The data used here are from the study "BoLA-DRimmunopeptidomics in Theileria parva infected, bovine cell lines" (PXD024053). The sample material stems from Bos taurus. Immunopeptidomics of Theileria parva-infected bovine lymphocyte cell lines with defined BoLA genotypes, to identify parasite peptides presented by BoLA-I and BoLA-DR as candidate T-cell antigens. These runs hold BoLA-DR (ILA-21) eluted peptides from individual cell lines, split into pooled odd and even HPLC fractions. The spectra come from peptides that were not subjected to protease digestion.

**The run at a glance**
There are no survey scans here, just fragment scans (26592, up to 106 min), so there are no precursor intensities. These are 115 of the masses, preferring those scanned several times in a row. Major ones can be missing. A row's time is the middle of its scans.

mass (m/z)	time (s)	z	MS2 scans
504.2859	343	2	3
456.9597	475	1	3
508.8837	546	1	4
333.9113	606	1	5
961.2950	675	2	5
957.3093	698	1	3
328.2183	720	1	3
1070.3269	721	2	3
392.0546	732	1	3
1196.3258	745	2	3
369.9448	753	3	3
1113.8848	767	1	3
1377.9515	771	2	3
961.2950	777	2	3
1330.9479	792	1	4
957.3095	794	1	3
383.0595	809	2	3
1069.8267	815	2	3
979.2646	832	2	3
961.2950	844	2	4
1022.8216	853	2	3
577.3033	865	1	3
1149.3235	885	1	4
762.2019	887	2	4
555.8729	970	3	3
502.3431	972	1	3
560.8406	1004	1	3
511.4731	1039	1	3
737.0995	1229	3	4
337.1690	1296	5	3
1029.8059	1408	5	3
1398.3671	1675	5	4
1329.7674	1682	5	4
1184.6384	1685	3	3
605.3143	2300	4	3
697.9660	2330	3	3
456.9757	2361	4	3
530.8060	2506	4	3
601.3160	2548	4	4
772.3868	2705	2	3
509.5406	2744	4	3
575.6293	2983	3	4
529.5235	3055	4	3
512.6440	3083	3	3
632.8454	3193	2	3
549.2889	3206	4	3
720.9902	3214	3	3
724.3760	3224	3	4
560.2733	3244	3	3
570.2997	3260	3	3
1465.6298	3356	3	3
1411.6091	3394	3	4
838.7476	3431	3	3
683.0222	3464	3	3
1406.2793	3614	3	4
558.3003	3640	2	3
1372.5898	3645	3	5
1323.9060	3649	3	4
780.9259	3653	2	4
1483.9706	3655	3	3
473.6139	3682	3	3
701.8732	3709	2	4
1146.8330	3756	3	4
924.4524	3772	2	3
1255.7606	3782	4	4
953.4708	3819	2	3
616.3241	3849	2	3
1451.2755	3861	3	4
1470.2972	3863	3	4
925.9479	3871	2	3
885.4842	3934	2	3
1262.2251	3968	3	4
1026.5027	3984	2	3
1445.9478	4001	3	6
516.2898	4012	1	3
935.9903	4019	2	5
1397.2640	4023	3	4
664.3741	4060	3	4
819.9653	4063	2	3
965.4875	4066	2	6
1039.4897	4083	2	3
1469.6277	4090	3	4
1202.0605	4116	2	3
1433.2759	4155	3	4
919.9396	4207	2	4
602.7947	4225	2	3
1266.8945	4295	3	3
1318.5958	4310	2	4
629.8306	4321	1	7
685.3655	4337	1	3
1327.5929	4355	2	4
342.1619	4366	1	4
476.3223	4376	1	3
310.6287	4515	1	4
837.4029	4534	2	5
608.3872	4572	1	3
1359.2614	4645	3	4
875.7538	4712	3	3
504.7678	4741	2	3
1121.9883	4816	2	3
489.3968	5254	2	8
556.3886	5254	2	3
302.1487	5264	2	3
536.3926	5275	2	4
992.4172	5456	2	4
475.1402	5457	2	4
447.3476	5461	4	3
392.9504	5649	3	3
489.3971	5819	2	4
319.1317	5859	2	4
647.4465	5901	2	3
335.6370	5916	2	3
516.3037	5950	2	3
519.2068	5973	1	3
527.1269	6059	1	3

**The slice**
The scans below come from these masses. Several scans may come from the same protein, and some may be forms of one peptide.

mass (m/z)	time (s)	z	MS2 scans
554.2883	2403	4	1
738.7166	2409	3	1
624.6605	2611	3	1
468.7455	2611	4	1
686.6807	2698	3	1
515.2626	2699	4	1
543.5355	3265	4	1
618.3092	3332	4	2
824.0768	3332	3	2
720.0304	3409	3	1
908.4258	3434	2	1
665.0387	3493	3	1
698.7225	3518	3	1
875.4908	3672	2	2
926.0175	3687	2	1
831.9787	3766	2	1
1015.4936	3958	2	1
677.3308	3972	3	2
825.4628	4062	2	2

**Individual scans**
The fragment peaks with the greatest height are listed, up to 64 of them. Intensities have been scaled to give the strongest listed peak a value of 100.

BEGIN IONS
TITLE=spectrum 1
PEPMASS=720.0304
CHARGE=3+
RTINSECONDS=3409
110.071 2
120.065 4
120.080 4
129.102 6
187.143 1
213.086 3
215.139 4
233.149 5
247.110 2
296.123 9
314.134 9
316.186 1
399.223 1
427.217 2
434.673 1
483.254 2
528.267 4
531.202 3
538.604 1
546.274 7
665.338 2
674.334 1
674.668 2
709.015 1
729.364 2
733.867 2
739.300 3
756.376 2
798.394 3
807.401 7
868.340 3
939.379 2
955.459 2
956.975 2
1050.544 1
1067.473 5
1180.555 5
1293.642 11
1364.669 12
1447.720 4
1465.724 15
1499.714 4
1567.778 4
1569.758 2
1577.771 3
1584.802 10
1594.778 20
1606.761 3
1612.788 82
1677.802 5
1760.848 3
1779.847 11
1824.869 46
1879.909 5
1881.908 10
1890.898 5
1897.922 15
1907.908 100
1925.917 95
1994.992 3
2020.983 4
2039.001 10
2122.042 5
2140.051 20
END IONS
Peptide candidates: {"KDGDDAHEAKLIATFPDTLT": "near certain"}
Ion assignments:
y1: 120.07
y2: 233.15
y5: 546.27
b5: 531.20
b7: 739.30
b8: 868.34
b8++: 434.67
b9: 939.38
b10: 1067.47
b11: 1180.56
b12: 1293.64
b13: 1364.67
b14: 1465.72
b15: 1612.79
b17: 1824.87
b18: 1925.92
b19: 2039.00
y2-H2O: 215.14
y3-H2O: 316.19
y5-H2O: 528.27
y18-NH3: 1897.92
b13-NH3++: 674.33
b14-H2O: 1447.72
b15-H2O: 1594.78
b18-H2O: 1907.91
b19-H2O: 2020.98
a15: 1584.80
int(PD): 213.09
int(PDT-H2O): 296.12
int(PDT): 314.13
int(PDTL): 427.22
imm H: 110.07
imm F: 120.08

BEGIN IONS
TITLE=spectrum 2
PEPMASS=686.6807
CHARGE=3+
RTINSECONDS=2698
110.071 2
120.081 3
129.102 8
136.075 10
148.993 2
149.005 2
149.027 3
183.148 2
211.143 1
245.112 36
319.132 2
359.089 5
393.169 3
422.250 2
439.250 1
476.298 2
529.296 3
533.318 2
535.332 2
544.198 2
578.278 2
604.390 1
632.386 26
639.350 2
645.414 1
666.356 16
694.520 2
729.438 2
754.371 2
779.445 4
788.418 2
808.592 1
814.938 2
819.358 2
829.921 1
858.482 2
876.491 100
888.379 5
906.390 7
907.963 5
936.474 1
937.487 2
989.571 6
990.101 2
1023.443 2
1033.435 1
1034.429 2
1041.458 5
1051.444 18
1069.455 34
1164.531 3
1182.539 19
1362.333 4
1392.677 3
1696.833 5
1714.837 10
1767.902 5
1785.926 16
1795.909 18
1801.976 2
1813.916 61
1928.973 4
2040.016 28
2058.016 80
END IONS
Peptide candidates: {"EGNQDKFSYLPIHKGVPE": "near certain"}
Ion assignments:
y2: 245.11
y5: 529.30
y6: 666.36
y7: 779.45
y8: 876.49
y9: 989.57
y16++: 936.47
y17: 1928.97
b5: 544.20
b7: 819.36
b8: 906.39
b9: 1069.46
b10: 1182.54
b12: 1392.68
b15: 1714.84
b16: 1813.92
y8-H2O: 858.48
b8-H2O: 888.38
b9-H2O: 1051.44
b10-H2O: 1164.53
b15-H2O: 1696.83
b16-H2O: 1795.91
a9: 1041.46
a16: 1785.93
precursor: 2058.02
int(LP-CO): 183.15
int(LP): 211.14
int(HKGV): 422.25
int(PIHK): 476.30
int(PIHKG): 533.32
int(PIHKGV): 632.39
imm H: 110.07
imm F: 120.08
imm Y: 136.08

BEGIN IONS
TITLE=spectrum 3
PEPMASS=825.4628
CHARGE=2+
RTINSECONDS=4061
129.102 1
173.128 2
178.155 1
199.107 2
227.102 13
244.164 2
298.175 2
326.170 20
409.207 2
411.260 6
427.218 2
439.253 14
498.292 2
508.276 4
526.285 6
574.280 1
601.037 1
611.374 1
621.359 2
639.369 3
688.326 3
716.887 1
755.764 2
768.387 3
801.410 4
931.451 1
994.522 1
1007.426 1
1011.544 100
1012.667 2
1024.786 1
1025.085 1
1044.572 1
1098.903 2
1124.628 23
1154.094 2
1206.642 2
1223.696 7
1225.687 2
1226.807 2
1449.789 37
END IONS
Peptide candidates: {"SLPEVLPILNSNEPK": "near certain"}
Ion assignments:
y2: 244.16
y5: 574.28
y6: 688.33
y7: 801.41
y9: 1011.54
y10: 1124.63
y11: 1223.70
y13: 1449.79
b3: 298.18
b4: 427.22
b5: 526.29
b6: 639.37
y1-H2O: 129.10
y9-NH3: 994.52
y13-NH3++: 716.89
b4-H2O: 409.21
b5-H2O: 508.28
b6-H2O: 621.36
a2: 173.13
a5: 498.29
a6: 611.37
int(PE-CO): 199.11
int(PE): 227.10
int(PEV): 326.17
int(LPEV): 439.25

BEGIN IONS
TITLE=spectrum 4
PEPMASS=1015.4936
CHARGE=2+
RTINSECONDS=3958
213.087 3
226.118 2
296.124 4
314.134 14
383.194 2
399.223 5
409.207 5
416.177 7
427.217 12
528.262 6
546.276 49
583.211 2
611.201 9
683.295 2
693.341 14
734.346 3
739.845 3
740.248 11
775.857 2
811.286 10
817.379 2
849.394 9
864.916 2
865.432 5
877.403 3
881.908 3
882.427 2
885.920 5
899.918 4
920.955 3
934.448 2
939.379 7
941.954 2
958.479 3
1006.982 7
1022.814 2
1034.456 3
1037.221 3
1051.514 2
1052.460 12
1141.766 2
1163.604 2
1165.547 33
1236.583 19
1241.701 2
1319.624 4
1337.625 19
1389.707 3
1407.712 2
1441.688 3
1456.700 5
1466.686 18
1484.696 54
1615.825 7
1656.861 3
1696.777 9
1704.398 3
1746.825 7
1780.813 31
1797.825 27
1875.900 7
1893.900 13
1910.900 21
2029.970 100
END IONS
Against scan 1, this peptide measures about 128.10 Da lighter. Recurring here: that scan's y5. Moved by the same mass: scan 1's b7 to 611.20 (b6 here), b8 to 740.25 (b7 here), b9 to 811.29 (b8 here), b10 to 939.38 (b9 here), b11 to 1052.46 (b10 here).
Peptide candidates: {"DGDDAHEAKLIATFPDTLT": "near certain"}
Ion assignments:
y5: 546.28
y6: 693.34
y8: 865.43
b6: 611.20
b7: 740.25
b8: 811.29
b9: 939.38
b10: 1052.46
b11: 1165.55
b12: 1236.58
b13: 1337.63
b14: 1484.70
b16: 1696.78
b17: 1797.83
b18: 1910.90
y5-H2O: 528.26
y17-NH3++: 920.96
b10-H2O: 1034.46
b13-H2O: 1319.62
b14-H2O: 1466.69
b14-NH3++: 734.35
b17-NH3: 1780.81
b18-NH3: 1893.90
a6: 583.21
a14: 1456.70
precursor-NH3++: 1006.98
precursor: 2029.97
int(PD): 213.09
int(PDT-H2O): 296.12
int(PDT): 314.13
int(PDTL): 427.22

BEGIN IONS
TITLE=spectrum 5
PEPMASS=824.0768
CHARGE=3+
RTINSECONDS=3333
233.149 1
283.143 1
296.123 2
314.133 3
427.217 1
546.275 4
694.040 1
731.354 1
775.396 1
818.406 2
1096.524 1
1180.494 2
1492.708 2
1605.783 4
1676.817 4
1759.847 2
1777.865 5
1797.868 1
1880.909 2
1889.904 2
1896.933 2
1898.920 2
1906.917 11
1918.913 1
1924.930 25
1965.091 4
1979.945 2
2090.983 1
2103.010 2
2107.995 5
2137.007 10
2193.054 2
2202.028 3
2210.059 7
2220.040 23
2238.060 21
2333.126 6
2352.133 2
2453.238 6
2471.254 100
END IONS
Against scan 1, this peptide measures about 312.14 Da heavier. Shared peaks include that scan's y2 and y5. Shifted by that mass: that scan's b11 to 1492.71 (b14 here), b12 to 1605.78 (b15 here), b13 to 1676.82 (b16 here), b14 to 1777.87 (b17 here), b15 to 1924.93 (b18 here).
Peptide candidates: {"NPTKDGDDAHEAKLIATFPDTLT": "very likely"}
Ion assignments:
y2: 233.15
y5: 546.28
b14: 1492.71
b15: 1605.78
b16: 1676.82
b17: 1777.87
b18: 1924.93
b20: 2137.01
b21: 2238.06
y18-H2O: 1896.93
b3-NH3: 296.12
b17-H2O: 1759.85
b18-H2O: 1906.92
b21-H2O: 2220.04
b22-H2O: 2333.13
a21: 2210.06
int(PDT): 314.13
int(PDTL): 427.22

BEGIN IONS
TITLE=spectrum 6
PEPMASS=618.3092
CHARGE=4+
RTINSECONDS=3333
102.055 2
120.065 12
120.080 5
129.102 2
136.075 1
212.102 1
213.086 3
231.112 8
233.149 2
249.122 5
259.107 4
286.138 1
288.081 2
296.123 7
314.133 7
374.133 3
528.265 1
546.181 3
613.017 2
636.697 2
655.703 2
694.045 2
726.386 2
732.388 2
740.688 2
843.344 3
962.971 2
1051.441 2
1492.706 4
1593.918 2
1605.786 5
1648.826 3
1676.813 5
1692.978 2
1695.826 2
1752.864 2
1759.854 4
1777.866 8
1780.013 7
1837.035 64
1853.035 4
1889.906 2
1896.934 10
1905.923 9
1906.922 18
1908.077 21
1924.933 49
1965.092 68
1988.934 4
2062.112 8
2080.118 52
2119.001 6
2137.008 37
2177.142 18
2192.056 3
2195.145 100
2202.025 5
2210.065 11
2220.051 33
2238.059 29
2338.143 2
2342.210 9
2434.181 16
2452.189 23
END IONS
Same neutral mass as scan 5, in a different charge state and at about the same time. The peaks in common include scan 5's b14, b15, b16, b17, b18, b20, b21 and y2.
Peptide candidates: {"NPTKDGDDAHEAKLIATFPDTLT": "near certain"}
Ion assignments:
y1: 120.07
y2: 233.15
b2: 212.10
b8: 843.34
b10: 1051.44
b14: 1492.71
b15: 1605.79
b16: 1676.81
b17: 1777.87
b18: 1924.93
b18++: 962.97
b20: 2137.01
b21: 2238.06
y1-H2O: 102.06
y5-H2O: 528.27
y18-H2O: 1896.93
y22-H2O: 2338.14
b3-NH3: 296.12
b17-H2O: 1759.85
b18-H2O: 1906.92
b20-H2O: 2119.00
b21-H2O: 2220.05
a16: 1648.83
a21: 2210.07
int(DGD): 288.08
int(PDT): 314.13
imm F: 120.08
Further peaks fit a co-eluting peptide: EFDDGAGSVLRIQPLRVQRDEA, charge 4, m/z 618.57; its peaks: y13 1593.92, y14 1692.98, y15 1780.01, y16 1837.04, y17 1908.08, y18 1965.09, y19 2080.12, y20 2195.15, y21 2342.21

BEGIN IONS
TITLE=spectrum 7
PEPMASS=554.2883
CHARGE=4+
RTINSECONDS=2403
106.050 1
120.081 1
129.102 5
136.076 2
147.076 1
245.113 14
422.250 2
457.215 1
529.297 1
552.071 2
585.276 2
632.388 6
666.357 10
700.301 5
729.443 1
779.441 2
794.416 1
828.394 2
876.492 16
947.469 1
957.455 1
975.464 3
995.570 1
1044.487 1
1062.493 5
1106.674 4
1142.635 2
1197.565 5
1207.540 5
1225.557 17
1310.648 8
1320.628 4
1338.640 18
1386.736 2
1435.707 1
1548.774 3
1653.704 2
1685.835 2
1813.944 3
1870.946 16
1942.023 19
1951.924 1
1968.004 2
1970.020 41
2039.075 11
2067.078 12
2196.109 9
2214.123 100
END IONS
Relative to scan 2, the neutral mass is about 156.10 Da heavier. The peaks in common include that scan's y2, y5, y6, y7 and y8. Shifted by that mass: that scan's b5 to 700.30 (b6 here), b7 to 975.46 (b8 here), b8 to 1062.49 (b9 here), b9 to 1225.56 (b10 here), b10 to 1338.64 (b11 here).
Peptide candidates: {"REGNQDKFSYLPIHKGVPE": "near certain"}
Ion assignments:
y2: 245.11
y5: 529.30
y6: 666.36
y7: 779.44
y8: 876.49
y12: 1386.74
b4: 457.22
b5: 585.28
b6: 700.30
b7: 828.39
b8: 975.46
b9: 1062.49
b10: 1225.56
b11: 1338.64
b12: 1435.71
b13: 1548.77
b14: 1685.84
b15: 1813.94
b16: 1870.95
b17: 1970.02
b18: 2067.08
b8-H2O: 957.46
b9-H2O: 1044.49
b10-H2O: 1207.54
b11-H2O: 1320.63
a8: 947.47
a10: 1197.57
a11: 1310.65
a17: 1942.02
a18: 2039.08
precursor: 2214.12
int(HKGV): 422.25
int(PIHKGV): 632.39
imm F: 120.08
imm Y: 136.08

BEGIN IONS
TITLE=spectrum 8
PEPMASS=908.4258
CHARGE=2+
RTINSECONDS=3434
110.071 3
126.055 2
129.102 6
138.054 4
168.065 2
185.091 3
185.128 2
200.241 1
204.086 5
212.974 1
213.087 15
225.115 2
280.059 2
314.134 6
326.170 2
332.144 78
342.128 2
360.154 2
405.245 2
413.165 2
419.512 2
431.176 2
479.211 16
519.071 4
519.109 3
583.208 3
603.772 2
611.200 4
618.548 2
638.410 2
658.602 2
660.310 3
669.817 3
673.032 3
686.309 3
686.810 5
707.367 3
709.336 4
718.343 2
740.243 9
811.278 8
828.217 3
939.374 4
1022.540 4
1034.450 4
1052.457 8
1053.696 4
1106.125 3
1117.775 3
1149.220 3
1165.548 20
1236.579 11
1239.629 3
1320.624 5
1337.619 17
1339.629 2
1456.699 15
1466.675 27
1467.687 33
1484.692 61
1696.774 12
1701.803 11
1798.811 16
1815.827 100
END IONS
Against scan 4, the neutral mass is about 214.14 Da lighter. Recurring here: that scan's b8, b9, b10, b11, b12, b13, b14 and b16. Moved by the same mass: that scan's y5 to 332.14 (y3 here), y6 to 479.21 (y4 here).
Peptide candidates: {"DGDDAHEAKLIATFPDT": "near certain"}
Ion assignments:
y3: 332.14
y4: 479.21
y13++: 707.37
b6: 611.20
b7: 740.24
b8: 811.28
b9: 939.37
b10: 1052.46
b11: 1165.55
b12: 1236.58
b13: 1337.62
b14: 1484.69
b16: 1696.77
y3-H2O: 314.13
b10-H2O: 1034.45
b13-H2O++: 660.31
b14-H2O: 1466.68
a6: 583.21
a14: 1456.70
precursor: 1815.83
int(PD-CO): 185.09
int(IA): 185.13
int(PD): 213.09
int(FPD): 360.15
imm H: 110.07
b14-H2O M+1: 1467.69

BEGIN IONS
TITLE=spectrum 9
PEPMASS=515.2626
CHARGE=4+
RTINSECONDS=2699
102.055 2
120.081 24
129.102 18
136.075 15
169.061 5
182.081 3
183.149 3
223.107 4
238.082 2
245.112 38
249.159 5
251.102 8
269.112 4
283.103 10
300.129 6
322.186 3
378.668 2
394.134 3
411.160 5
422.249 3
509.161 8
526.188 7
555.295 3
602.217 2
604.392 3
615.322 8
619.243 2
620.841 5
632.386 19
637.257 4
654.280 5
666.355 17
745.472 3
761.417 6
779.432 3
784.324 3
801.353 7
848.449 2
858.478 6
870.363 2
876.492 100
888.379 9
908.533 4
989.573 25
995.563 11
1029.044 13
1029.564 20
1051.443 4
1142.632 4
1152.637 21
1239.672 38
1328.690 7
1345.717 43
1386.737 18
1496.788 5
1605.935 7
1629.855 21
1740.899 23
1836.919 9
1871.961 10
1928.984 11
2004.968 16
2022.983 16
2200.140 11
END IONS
The same neutral mass as scan 2, in a different charge state and at about the same time. Recurring here: scan 2's y2, y6, y7, y8, y9 and y17.
Peptide candidates: {"EGNQDKFSYLPIHKGVPE": "near certain"}
Ion assignments:
y2: 245.11
y6: 666.36
y7: 779.43
y8: 876.49
y9: 989.57
y10: 1152.64
y11: 1239.67
y12: 1386.74
y14: 1629.86
y16: 1871.96
y17: 1928.98
y8-H2O: 858.48
y15-NH3: 1740.90
b2-H2O: 169.06
b3-H2O: 283.10
b4-H2O: 411.16
b5-H2O: 526.19
b6-H2O: 654.28
b7-H2O: 801.35
b8-H2O: 888.38
b9-H2O: 1051.44
a1: 102.06
int(SY-CO): 223.11
int(SY): 251.10
int(GNQ): 300.13
int(HKGV): 422.25
int(PIHKGV): 632.39
imm F: 120.08
imm Y: 136.08

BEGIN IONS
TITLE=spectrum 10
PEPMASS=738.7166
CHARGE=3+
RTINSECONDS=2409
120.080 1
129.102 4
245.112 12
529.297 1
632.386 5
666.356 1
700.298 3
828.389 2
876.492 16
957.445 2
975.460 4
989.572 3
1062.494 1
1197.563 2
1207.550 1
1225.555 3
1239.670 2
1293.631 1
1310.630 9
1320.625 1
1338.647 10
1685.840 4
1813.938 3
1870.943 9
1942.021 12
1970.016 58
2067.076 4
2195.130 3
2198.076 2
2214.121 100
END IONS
The same neutral mass as scan 7, at another charge and at about the same time. The peaks in common include that scan's b15, b16, b17, b18, y2, y5, y6 and y8.
Peptide candidates: {"REGNQDKFSYLPIHKGVPE": "near certain"}
Ion assignments:
y2: 245.11
y5: 529.30
y6: 666.36
y8: 876.49
y9: 989.57
y11: 1239.67
b6: 700.30
b7: 828.39
b8: 975.46
b9: 1062.49
b10: 1225.56
b11: 1338.65
b14: 1685.84
b15: 1813.94
b16: 1870.94
b17: 1970.02
b18: 2067.08
b8-H2O: 957.45
b10-H2O: 1207.55
b11-H2O: 1320.63
a10: 1197.56
a17: 1942.02
precursor: 2214.12
int(PIHKGV): 632.39
imm F: 120.08

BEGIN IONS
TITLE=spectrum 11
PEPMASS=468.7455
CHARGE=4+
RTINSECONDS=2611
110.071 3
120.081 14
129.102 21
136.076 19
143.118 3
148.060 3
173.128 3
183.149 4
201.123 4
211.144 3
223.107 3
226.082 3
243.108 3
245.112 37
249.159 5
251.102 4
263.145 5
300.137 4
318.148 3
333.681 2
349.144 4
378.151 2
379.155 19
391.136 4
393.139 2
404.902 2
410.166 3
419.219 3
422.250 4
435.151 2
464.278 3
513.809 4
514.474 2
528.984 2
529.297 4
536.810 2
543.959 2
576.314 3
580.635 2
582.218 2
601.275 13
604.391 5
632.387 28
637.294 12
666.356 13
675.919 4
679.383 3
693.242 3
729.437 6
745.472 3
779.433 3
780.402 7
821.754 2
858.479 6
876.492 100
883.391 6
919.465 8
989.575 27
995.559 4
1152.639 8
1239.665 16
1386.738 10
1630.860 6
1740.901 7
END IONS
Compared with scan 2, the neutral mass is about 186.07 Da lighter. Shared peaks include scan 2's y2, y5, y6, y7, y8 and y9. Moved by the same mass: scan 2's b9 to 883.39 (b7 here).
Peptide candidates: {"NQDKFSYLPIHKGVPE": "near certain"}
Ion assignments:
y1: 148.06
y2: 245.11
y5: 529.30
y6: 666.36
y6++: 333.68
y7: 779.43
y8: 876.49
y9: 989.58
y10: 1152.64
y11: 1239.67
y12: 1386.74
y14+++: 543.96
b2: 243.11
b7: 883.39
y8-H2O: 858.48
y15-NH3: 1740.90
b2-NH3: 226.08
int(LP-CO): 183.15
int(LP): 211.14
int(SY-CO): 223.11
int(SY): 251.10
int(HKGV): 422.25
int(PIHKGV): 632.39
imm H: 110.07
imm F: 120.08
imm Y: 136.08

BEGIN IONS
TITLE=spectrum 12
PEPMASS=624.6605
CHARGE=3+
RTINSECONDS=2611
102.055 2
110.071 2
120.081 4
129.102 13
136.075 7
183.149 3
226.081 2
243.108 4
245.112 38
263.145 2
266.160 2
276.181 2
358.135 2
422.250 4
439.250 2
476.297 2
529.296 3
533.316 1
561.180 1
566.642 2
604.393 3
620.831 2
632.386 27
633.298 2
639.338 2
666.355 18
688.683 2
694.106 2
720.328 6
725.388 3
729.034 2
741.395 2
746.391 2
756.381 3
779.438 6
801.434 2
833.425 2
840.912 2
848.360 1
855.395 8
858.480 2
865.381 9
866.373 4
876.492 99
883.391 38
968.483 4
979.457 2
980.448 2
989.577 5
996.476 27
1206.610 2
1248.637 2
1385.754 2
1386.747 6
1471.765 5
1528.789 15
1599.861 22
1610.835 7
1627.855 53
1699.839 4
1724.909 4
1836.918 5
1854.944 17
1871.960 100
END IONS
The same neutral mass as scan 11, at another charge and at about the same time. Recurring here: that scan's b7, y2, y5, y6, y7, y8, y9 and y12.
Peptide candidates: {"NQDKFSYLPIHKGVPE": "near certain"}
Ion assignments:
y2: 245.11
y5: 529.30
y6: 666.36
y7: 779.44
y8: 876.49
y9: 989.58
y12: 1386.75
b2: 243.11
b3: 358.14
b5: 633.30
b6: 720.33
b7: 883.39
b8: 996.48
b10: 1206.61
b12: 1471.77
b13: 1528.79
b14: 1627.86
b15: 1724.91
y8-H2O: 858.48
b2-NH3: 226.08
b7-H2O: 865.38
b7-NH3: 866.37
b8-NH3: 979.46
b13-NH3++: 756.38
b14-NH3: 1610.84
a7: 855.40
a8: 968.48
a14: 1599.86
precursor: 1871.96
int(HK): 266.16
int(HKGV): 422.25
int(PIHK): 476.30
int(PIHKG): 533.32
int(PIHKGV): 632.39
imm E: 102.06
imm H: 110.07
imm F: 120.08
imm Y: 136.08

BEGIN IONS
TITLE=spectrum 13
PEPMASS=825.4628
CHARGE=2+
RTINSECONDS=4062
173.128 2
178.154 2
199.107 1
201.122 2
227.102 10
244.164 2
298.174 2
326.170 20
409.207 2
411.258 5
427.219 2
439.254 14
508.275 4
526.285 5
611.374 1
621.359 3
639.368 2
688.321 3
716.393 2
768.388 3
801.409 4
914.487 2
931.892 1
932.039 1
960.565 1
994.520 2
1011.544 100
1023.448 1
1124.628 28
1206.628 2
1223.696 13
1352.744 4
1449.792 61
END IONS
The same precursor as scan 3 and at about the same time. The peaks in common include scan 3's b6, y2, y6, y7, y9, y10, y11 and y13.
Peptide candidates: {"SLPEVLPILNSNEPK": "near certain"}
Ion assignments:
y2: 244.16
y6: 688.32
y7: 801.41
y8: 914.49
y9: 1011.54
y10: 1124.63
y11: 1223.70
y12: 1352.74
y13: 1449.79
b2: 201.12
b3: 298.17
b4: 427.22
b5: 526.29
b6: 639.37
y9-NH3: 994.52
y13-H2O++: 716.39
b4-H2O: 409.21
b5-H2O: 508.28
b6-H2O: 621.36
a2: 173.13
a6: 611.37
int(PE-CO): 199.11
int(PE): 227.10
int(PEV): 326.17
int(LPEV): 439.25

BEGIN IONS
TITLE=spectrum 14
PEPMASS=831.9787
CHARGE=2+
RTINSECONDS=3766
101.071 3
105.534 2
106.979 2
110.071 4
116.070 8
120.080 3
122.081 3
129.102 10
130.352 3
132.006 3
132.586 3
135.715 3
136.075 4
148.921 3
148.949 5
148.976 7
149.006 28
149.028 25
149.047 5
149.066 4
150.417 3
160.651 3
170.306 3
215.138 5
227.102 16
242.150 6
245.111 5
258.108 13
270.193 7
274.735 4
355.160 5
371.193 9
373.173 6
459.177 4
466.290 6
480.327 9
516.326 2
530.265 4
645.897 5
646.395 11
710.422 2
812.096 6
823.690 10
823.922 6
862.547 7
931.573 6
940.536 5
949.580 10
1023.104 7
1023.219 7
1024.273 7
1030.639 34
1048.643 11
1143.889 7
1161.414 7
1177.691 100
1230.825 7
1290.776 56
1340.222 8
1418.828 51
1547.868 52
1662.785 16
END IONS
Peptide candidates: {"LRPIPITASVEIQEP": "near certain"}
Ion assignments:
y1: 116.07
y2: 245.11
y3: 373.17
b2: 270.19
b4: 480.33
b8: 862.55
b9: 949.58
b10: 1048.64
b11: 1177.69
b12: 1290.78
b12++: 645.90
b13: 1418.83
b14: 1547.87
y2-H2O: 227.10
y3-H2O: 355.16
b9-H2O: 931.57
b9-H2O++: 466.29
b10-H2O: 1030.64
int(IT): 215.14
int(IQ): 242.15
int(QE): 258.11
int(EIQ): 371.19
imm Q: 101.07

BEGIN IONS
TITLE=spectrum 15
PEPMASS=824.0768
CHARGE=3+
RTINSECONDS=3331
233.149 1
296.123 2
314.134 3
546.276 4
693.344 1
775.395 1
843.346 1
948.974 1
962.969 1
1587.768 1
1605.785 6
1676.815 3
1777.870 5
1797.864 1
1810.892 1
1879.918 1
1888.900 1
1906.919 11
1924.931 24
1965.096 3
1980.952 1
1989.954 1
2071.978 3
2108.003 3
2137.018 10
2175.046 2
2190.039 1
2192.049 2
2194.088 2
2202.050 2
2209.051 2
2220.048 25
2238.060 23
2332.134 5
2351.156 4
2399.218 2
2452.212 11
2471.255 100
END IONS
Same precursor as scan 5 and at about the same time. Recurring here: scan 5's b15, b16, b17, b18, b20, b21, y2 and y5.
Peptide candidates: {"NPTKDGDDAHEAKLIATFPDTLT": "very likely"}
Ion assignments:
y2: 233.15
y5: 546.28
y6: 693.34
b8: 843.35
b15: 1605.79
b16: 1676.82
b17: 1777.87
b18: 1924.93
b18++: 962.97
b20: 2137.02
b21: 2238.06
b22: 2351.16
y18-H2O++: 948.97
b3-NH3: 296.12
b15-H2O: 1587.77
b18-H2O: 1906.92
b21-H2O: 2220.05
int(PDT): 314.13

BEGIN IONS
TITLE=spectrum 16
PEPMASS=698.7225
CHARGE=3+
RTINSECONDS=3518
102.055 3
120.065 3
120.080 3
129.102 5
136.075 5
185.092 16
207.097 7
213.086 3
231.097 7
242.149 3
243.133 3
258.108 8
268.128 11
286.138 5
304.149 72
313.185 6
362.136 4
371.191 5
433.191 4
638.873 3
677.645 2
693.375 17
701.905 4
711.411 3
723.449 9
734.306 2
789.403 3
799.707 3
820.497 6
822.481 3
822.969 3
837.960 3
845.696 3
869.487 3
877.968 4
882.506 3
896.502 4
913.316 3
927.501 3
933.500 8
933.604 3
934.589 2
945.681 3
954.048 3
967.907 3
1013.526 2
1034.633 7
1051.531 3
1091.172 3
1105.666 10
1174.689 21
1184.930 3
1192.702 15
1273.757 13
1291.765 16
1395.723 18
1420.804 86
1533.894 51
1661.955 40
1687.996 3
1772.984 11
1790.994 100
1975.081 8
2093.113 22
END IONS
Peptide candidates: {"DKLRPIPITASVEIQEPST": "near certain"}
Ion assignments:
y1: 120.07
y2: 207.10
y3: 304.15
y4: 433.19
b6: 723.45
b7: 820.50
b9: 1034.63
b10: 1105.67
b11: 1192.70
b12: 1291.77
b13: 1420.80
b14: 1533.89
b15: 1661.96
b16: 1790.99
b18: 1975.08
y1-H2O: 102.06
y3-H2O: 286.14
b11-H2O: 1174.69
b12-H2O: 1273.76
b13-H2O++: 701.91
b15-H2O++: 822.48
b15-NH3++: 822.97
b16-H2O: 1772.98
int(PS): 185.09
int(IQ): 242.15
int(EI): 243.13
int(QE): 258.11
int(EIQ): 371.19

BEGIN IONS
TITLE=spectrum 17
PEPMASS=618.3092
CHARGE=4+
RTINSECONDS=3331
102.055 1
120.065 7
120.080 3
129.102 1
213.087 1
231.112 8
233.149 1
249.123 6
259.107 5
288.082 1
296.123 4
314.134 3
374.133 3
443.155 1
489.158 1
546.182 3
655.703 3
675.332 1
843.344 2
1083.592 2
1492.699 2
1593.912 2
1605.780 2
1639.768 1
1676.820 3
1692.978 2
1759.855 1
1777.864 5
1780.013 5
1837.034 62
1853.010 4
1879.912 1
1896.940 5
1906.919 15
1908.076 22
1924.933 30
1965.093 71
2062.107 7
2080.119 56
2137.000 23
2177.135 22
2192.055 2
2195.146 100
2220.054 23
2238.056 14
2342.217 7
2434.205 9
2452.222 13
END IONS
Same precursor as scan 6 and at about the same time. Shared peaks include scan 6's b15, b16, b17, b18, b20, b21, y1 and y2.
Peptide candidates: {"NPTKDGDDAHEAKLIATFPDTLT": "very likely"}
Ion assignments:
y1: 120.07
y2: 233.15
b8: 843.34
b14: 1492.70
b15: 1605.78
b16: 1676.82
b17: 1777.86
b18: 1924.93
b20: 2137.00
b21: 2238.06
y1-H2O: 102.06
y6-H2O: 675.33
y18-H2O: 1896.94
b3-NH3: 296.12
b17-H2O: 1759.86
b18-H2O: 1906.92
b21-H2O: 2220.05
int(DGD): 288.08
int(PDT): 314.13
imm F: 120.08
Further peaks fit a co-eluting peptide: EFDDGAGSVLRIQPLRVQRDEA, charge 4, m/z 618.57; its peaks: y9 1083.59, y13 1593.91, y14 1692.98, y15 1780.01, y16 1837.03, y17 1908.08, y18 1965.09, y19 2080.12, y20 2195.15, y21 2342.22

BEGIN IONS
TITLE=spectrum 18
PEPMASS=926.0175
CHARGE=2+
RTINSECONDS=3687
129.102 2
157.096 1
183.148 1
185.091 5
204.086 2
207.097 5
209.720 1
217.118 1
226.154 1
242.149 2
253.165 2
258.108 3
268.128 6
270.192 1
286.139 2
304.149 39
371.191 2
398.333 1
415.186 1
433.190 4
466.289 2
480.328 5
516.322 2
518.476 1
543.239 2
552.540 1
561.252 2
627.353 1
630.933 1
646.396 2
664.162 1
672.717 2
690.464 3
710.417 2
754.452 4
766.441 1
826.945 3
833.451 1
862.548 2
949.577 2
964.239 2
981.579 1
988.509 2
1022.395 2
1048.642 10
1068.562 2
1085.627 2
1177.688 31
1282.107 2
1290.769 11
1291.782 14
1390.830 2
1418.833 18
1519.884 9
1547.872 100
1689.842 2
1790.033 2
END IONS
Compared with scan 14, the neutral mass is about 188.08 Da heavier. The peaks in common include scan 14's b4, b8, b9, b10, b11, b12, b13 and b14. Moved by the same mass: that scan's y1 to 304.15 (y3 here), y2 to 433.19 (y4 here), y3 to 561.25 (y5 here).
Peptide candidates: {"LRPIPITASVEIQEPST": "near certain"}
Ion assignments:
y2: 207.10
y3: 304.15
y4: 433.19
y5: 561.25
b2: 270.19
b4: 480.33
b6: 690.46
b8: 862.55
b9: 949.58
b10: 1048.64
b11: 1177.69
b12: 1290.77
b13: 1418.83
b14: 1547.87
y3-H2O: 286.14
y4-H2O: 415.19
y5-H2O: 543.24
b2-NH3: 253.17
b9-H2O++: 466.29
a13: 1390.83
a14: 1519.88
int(PS-CO): 157.10
int(PS): 185.09
int(IQ): 242.15
int(QE): 258.11
int(EIQ): 371.19
b12 M+1: 1291.78

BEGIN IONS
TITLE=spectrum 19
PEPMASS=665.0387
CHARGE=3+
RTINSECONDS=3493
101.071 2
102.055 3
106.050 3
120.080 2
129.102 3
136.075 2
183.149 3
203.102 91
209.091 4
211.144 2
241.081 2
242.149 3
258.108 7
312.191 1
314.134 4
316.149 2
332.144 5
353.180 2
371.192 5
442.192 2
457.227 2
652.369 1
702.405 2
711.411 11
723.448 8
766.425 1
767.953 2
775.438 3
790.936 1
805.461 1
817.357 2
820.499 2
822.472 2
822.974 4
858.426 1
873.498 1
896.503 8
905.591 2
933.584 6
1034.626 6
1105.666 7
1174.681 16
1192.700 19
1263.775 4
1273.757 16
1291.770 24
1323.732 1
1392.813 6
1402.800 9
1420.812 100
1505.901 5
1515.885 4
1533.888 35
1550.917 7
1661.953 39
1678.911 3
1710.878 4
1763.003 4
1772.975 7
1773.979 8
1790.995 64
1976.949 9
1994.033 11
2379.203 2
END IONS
Against scan 16, this peptide measures about 101.05 Da lighter. The peaks in common include scan 16's b9, b10, b11, b12, b13, b14, b15 and b16. Moved by the same mass: that scan's y2 to 106.05 (y1 here), y3 to 203.10 (y2 here), y4 to 332.14 (y3 here).
Peptide candidates: {"DKLRPIPITASVEIQEPS": "near certain"}
Ion assignments:
y1: 106.05
y2: 203.10
y3: 332.14
b6: 723.45
b7: 820.50
b8: 933.58
b9: 1034.63
b10: 1105.67
b11: 1192.70
b12: 1291.77
b13: 1420.81
b14: 1533.89
b15: 1661.95
b16: 1791.00
y3-H2O: 314.13
y4-H2O: 442.19
b11-H2O: 1174.68
b12-H2O: 1273.76
b13-H2O: 1402.80
b14-H2O: 1515.89
b15-H2O++: 822.47
b15-NH3++: 822.97
b16-H2O: 1772.98
b16-NH3: 1773.98
a8: 905.59
a12: 1263.78
a13: 1392.81
a14: 1505.90
a16: 1763.00
int(PI-CO): 183.15
int(PI): 211.14
int(IQ): 242.15
int(QE): 258.11
int(PIT): 312.19
int(SVE): 316.15
int(EIQ-H2O): 353.18
int(EIQ): 371.19
imm Q: 101.07
imm E: 102.06

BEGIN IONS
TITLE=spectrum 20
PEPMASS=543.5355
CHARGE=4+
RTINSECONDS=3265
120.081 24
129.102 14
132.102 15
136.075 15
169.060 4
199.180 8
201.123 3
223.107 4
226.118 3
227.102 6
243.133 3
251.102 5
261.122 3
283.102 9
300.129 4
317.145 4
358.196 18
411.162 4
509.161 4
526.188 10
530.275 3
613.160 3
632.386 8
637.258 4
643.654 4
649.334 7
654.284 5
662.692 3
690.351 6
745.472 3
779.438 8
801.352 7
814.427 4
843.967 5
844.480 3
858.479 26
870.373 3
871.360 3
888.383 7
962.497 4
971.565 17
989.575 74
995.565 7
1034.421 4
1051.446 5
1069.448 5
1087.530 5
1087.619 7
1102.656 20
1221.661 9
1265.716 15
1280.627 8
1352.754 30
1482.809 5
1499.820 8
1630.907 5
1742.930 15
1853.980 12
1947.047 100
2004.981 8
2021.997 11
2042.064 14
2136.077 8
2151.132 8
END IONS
Compared with scan 9, this peptide measures about 113.09 Da heavier. Shifted by that mass: scan 9's y2 to 358.20 (y3 here), y6 to 779.44 (y7 here), y8 to 989.58 (y9 here), y9 to 1102.66 (y10 here), y10 to 1265.72 (y11 here).
Peptide candidates: {"EGNQDKFSYLPIHKGVPEL": "near certain"}
Ion assignments:
y1: 132.10
y3: 358.20
y7: 779.44
y9: 989.58
y10: 1102.66
y11: 1265.72
y12: 1352.75
y13: 1499.82
y15: 1742.93
y18: 2042.06
b9: 1069.45
y2-H2O: 243.13
y9-H2O: 971.57
y16-NH3: 1853.98
b2-H2O: 169.06
b3-H2O: 283.10
b4-H2O: 411.16
b5-H2O: 526.19
b6-H2O: 654.28
b7-H2O: 801.35
b8-H2O: 888.38
b9-H2O: 1051.45
b18-H2O: 2022.00
int(SY-CO): 223.11
int(PE): 227.10
int(SY): 251.10
int(GNQ): 300.13
int(PIHKGV): 632.39
imm F: 120.08
imm Y: 136.08

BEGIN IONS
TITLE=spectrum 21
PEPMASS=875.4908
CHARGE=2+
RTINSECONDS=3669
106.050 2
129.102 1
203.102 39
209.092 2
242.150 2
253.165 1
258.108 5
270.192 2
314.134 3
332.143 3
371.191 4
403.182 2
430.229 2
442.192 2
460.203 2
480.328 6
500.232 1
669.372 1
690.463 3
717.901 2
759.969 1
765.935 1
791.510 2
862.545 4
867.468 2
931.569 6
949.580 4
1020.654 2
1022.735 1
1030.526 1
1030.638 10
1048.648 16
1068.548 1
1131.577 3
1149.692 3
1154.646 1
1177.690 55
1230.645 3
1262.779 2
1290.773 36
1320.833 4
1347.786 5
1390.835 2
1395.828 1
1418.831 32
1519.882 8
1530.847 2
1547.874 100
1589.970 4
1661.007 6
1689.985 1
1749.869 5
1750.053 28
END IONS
Compared with scan 14, the neutral mass is about 87.02 Da heavier. Shared peaks include scan 14's b4, b8, b9, b10, b11, b12, b13 and b14. Shifted by that mass: that scan's y2 to 332.14 (y3 here), y3 to 460.20 (y4 here).
Peptide candidates: {"LRPIPITASVEIQEPS": "near certain"}
Ion assignments:
y1: 106.05
y2: 203.10
y3: 332.14
y4: 460.20
b2: 270.19
b4: 480.33
b6: 690.46
b7: 791.51
b8: 862.55
b9: 949.58
b10: 1048.65
b11: 1177.69
b12: 1290.77
b13: 1418.83
b14: 1547.87
y3-H2O: 314.13
y4-H2O: 442.19
b2-NH3: 253.17
b9-H2O: 931.57
b10-H2O: 1030.64
b14-NH3: 1530.85
b14-NH3++: 765.94
a10: 1020.65
a11: 1149.69
a12: 1262.78
a13: 1390.84
a14: 1519.88
int(IQ): 242.15
int(QE): 258.11
int(EIQ): 371.19
int(EIQE): 500.23
Further peaks fit a co-eluting peptide: GENGYVTYSIANLNHV, charge 2, m/z 875.93; its peaks: y8 867.47, y9 1030.53, y10 1131.58, y11 1230.65

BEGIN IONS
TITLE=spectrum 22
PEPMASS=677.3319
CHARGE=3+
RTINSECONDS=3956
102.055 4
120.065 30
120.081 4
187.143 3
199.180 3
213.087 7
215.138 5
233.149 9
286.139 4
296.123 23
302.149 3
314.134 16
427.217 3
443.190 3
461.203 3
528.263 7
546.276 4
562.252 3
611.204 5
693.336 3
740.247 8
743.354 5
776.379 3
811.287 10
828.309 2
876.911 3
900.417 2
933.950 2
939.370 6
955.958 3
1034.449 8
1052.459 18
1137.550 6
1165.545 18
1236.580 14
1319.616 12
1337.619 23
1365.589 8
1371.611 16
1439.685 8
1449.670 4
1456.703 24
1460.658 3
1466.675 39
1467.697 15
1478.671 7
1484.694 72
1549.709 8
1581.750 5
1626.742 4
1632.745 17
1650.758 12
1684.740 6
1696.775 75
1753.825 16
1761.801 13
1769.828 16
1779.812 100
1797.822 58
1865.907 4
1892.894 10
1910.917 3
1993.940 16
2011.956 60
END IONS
The same neutral mass as scan 4, in a different charge state and at about the same time. Recurring here: scan 4's b11, b12, b13, b14, b16, b17, b18 and y5.
Peptide candidates: {"DGDDAHEAKLIATFPDTLT": "near certain"}
Ion assignments:
y1: 120.07
y2: 233.15
y5: 546.28
b6: 611.20
b7: 740.25
b8: 811.29
b9: 939.37
b10: 1052.46
b11: 1165.55
b12: 1236.58
b13: 1337.62
b14: 1484.69
b15: 1581.75
b16: 1696.78
b17: 1797.82
b18: 1910.92
b18++: 955.96
y1-H2O: 102.06
y2-H2O: 215.14
y5-H2O: 528.26
y7-H2O: 776.38
b10-H2O: 1034.45
b13-H2O: 1319.62
b14-H2O: 1466.68
b17-H2O: 1779.81
b18-H2O: 1892.89
a11: 1137.55
a14: 1456.70
a17: 1769.83
int(PD): 213.09
int(PDT-H2O): 296.12
int(PDT): 314.13
int(PDTL): 427.22
int(TFPD): 461.20
imm F: 120.08

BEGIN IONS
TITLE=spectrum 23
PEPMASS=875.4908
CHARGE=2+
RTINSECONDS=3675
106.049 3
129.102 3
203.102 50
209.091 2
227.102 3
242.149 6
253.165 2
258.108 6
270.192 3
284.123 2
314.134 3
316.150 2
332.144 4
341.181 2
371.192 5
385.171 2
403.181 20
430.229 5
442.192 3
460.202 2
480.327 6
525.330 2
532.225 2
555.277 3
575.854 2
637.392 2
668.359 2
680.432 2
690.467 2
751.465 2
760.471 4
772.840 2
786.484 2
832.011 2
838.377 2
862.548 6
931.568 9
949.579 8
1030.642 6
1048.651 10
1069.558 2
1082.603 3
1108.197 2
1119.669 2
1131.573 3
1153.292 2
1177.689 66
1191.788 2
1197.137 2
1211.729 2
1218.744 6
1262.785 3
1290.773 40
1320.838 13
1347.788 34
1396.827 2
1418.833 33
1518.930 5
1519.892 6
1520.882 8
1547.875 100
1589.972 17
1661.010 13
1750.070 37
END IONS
The same precursor as scan 21 and at about the same time. Shared peaks include that scan's b11, b12, b13, b14, y1, y2, y3 and y4.
Peptide candidates: {"LRPIPITASVEIQEPS": "near certain"}
Ion assignments:
y1: 106.05
y2: 203.10
y3: 332.14
y4: 460.20
b2: 270.19
b4: 480.33
b6: 690.47
b8: 862.55
b9: 949.58
b10: 1048.65
b11: 1177.69
b12: 1290.77
b13: 1418.83
b14: 1547.88
y3-H2O: 314.13
y4-H2O: 442.19
y5-H2O: 555.28
b2-NH3: 253.17
b9-H2O: 931.57
b10-H2O: 1030.64
a12: 1262.79
int(EP-H2O): 209.09
int(EP): 227.10
int(IQ): 242.15
int(QE): 258.11
int(SVE): 316.15
int(EIQ): 371.19

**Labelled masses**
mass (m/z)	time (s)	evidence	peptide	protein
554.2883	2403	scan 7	REGNQDKFSYLPIHKGVPE	ITGA6
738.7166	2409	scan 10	REGNQDKFSYLPIHKGVPE	ITGA6
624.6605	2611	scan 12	NQDKFSYLPIHKGVPE	ITGA6
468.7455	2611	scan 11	NQDKFSYLPIHKGVPE	ITGA6
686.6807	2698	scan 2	EGNQDKFSYLPIHKGVPE	ITGA6
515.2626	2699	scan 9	EGNQDKFSYLPIHKGVPE	ITGA6
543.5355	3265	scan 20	EGNQDKFSYLPIHKGVPEL	ITGA6
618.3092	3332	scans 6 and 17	NPTKDGDDAHEAKLIATFPDTLT	ITGA6
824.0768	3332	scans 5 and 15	NPTKDGDDAHEAKLIATFPDTLT	ITGA6
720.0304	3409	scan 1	KDGDDAHEAKLIATFPDTLT	ITGA6
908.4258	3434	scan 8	DGDDAHEAKLIATFPDT	ITGA6
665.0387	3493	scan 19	DKLRPIPITASVEIQEPS	ITGA6
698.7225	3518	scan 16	DKLRPIPITASVEIQEPST	ITGA6
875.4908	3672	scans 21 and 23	LRPIPITASVEIQEPS	ITGA6
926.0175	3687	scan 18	LRPIPITASVEIQEPST	ITGA6
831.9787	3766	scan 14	LRPIPITASVEIQEP	ITGA6
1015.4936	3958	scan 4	DGDDAHEAKLIATFPDTLT	ITGA6
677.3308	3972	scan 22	DGDDAHEAKLIATFPDTLT	ITGA6
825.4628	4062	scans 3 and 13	SLPEVLPILNSNEPK	ITGA6

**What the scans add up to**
- Scans 1, 2, 3, 4, 5, 6, 7, 8, 9, 10, 11, 12, 13, 14, 15, 16, 17, 18, 19, 20, 21, 22 and 23: 14 peptides of Integrin alpha-6 (ITGA6, E1BFQ6). These scans cover residues 614-632, 638-652, 684-703 and 726-748 of its 1130 residues.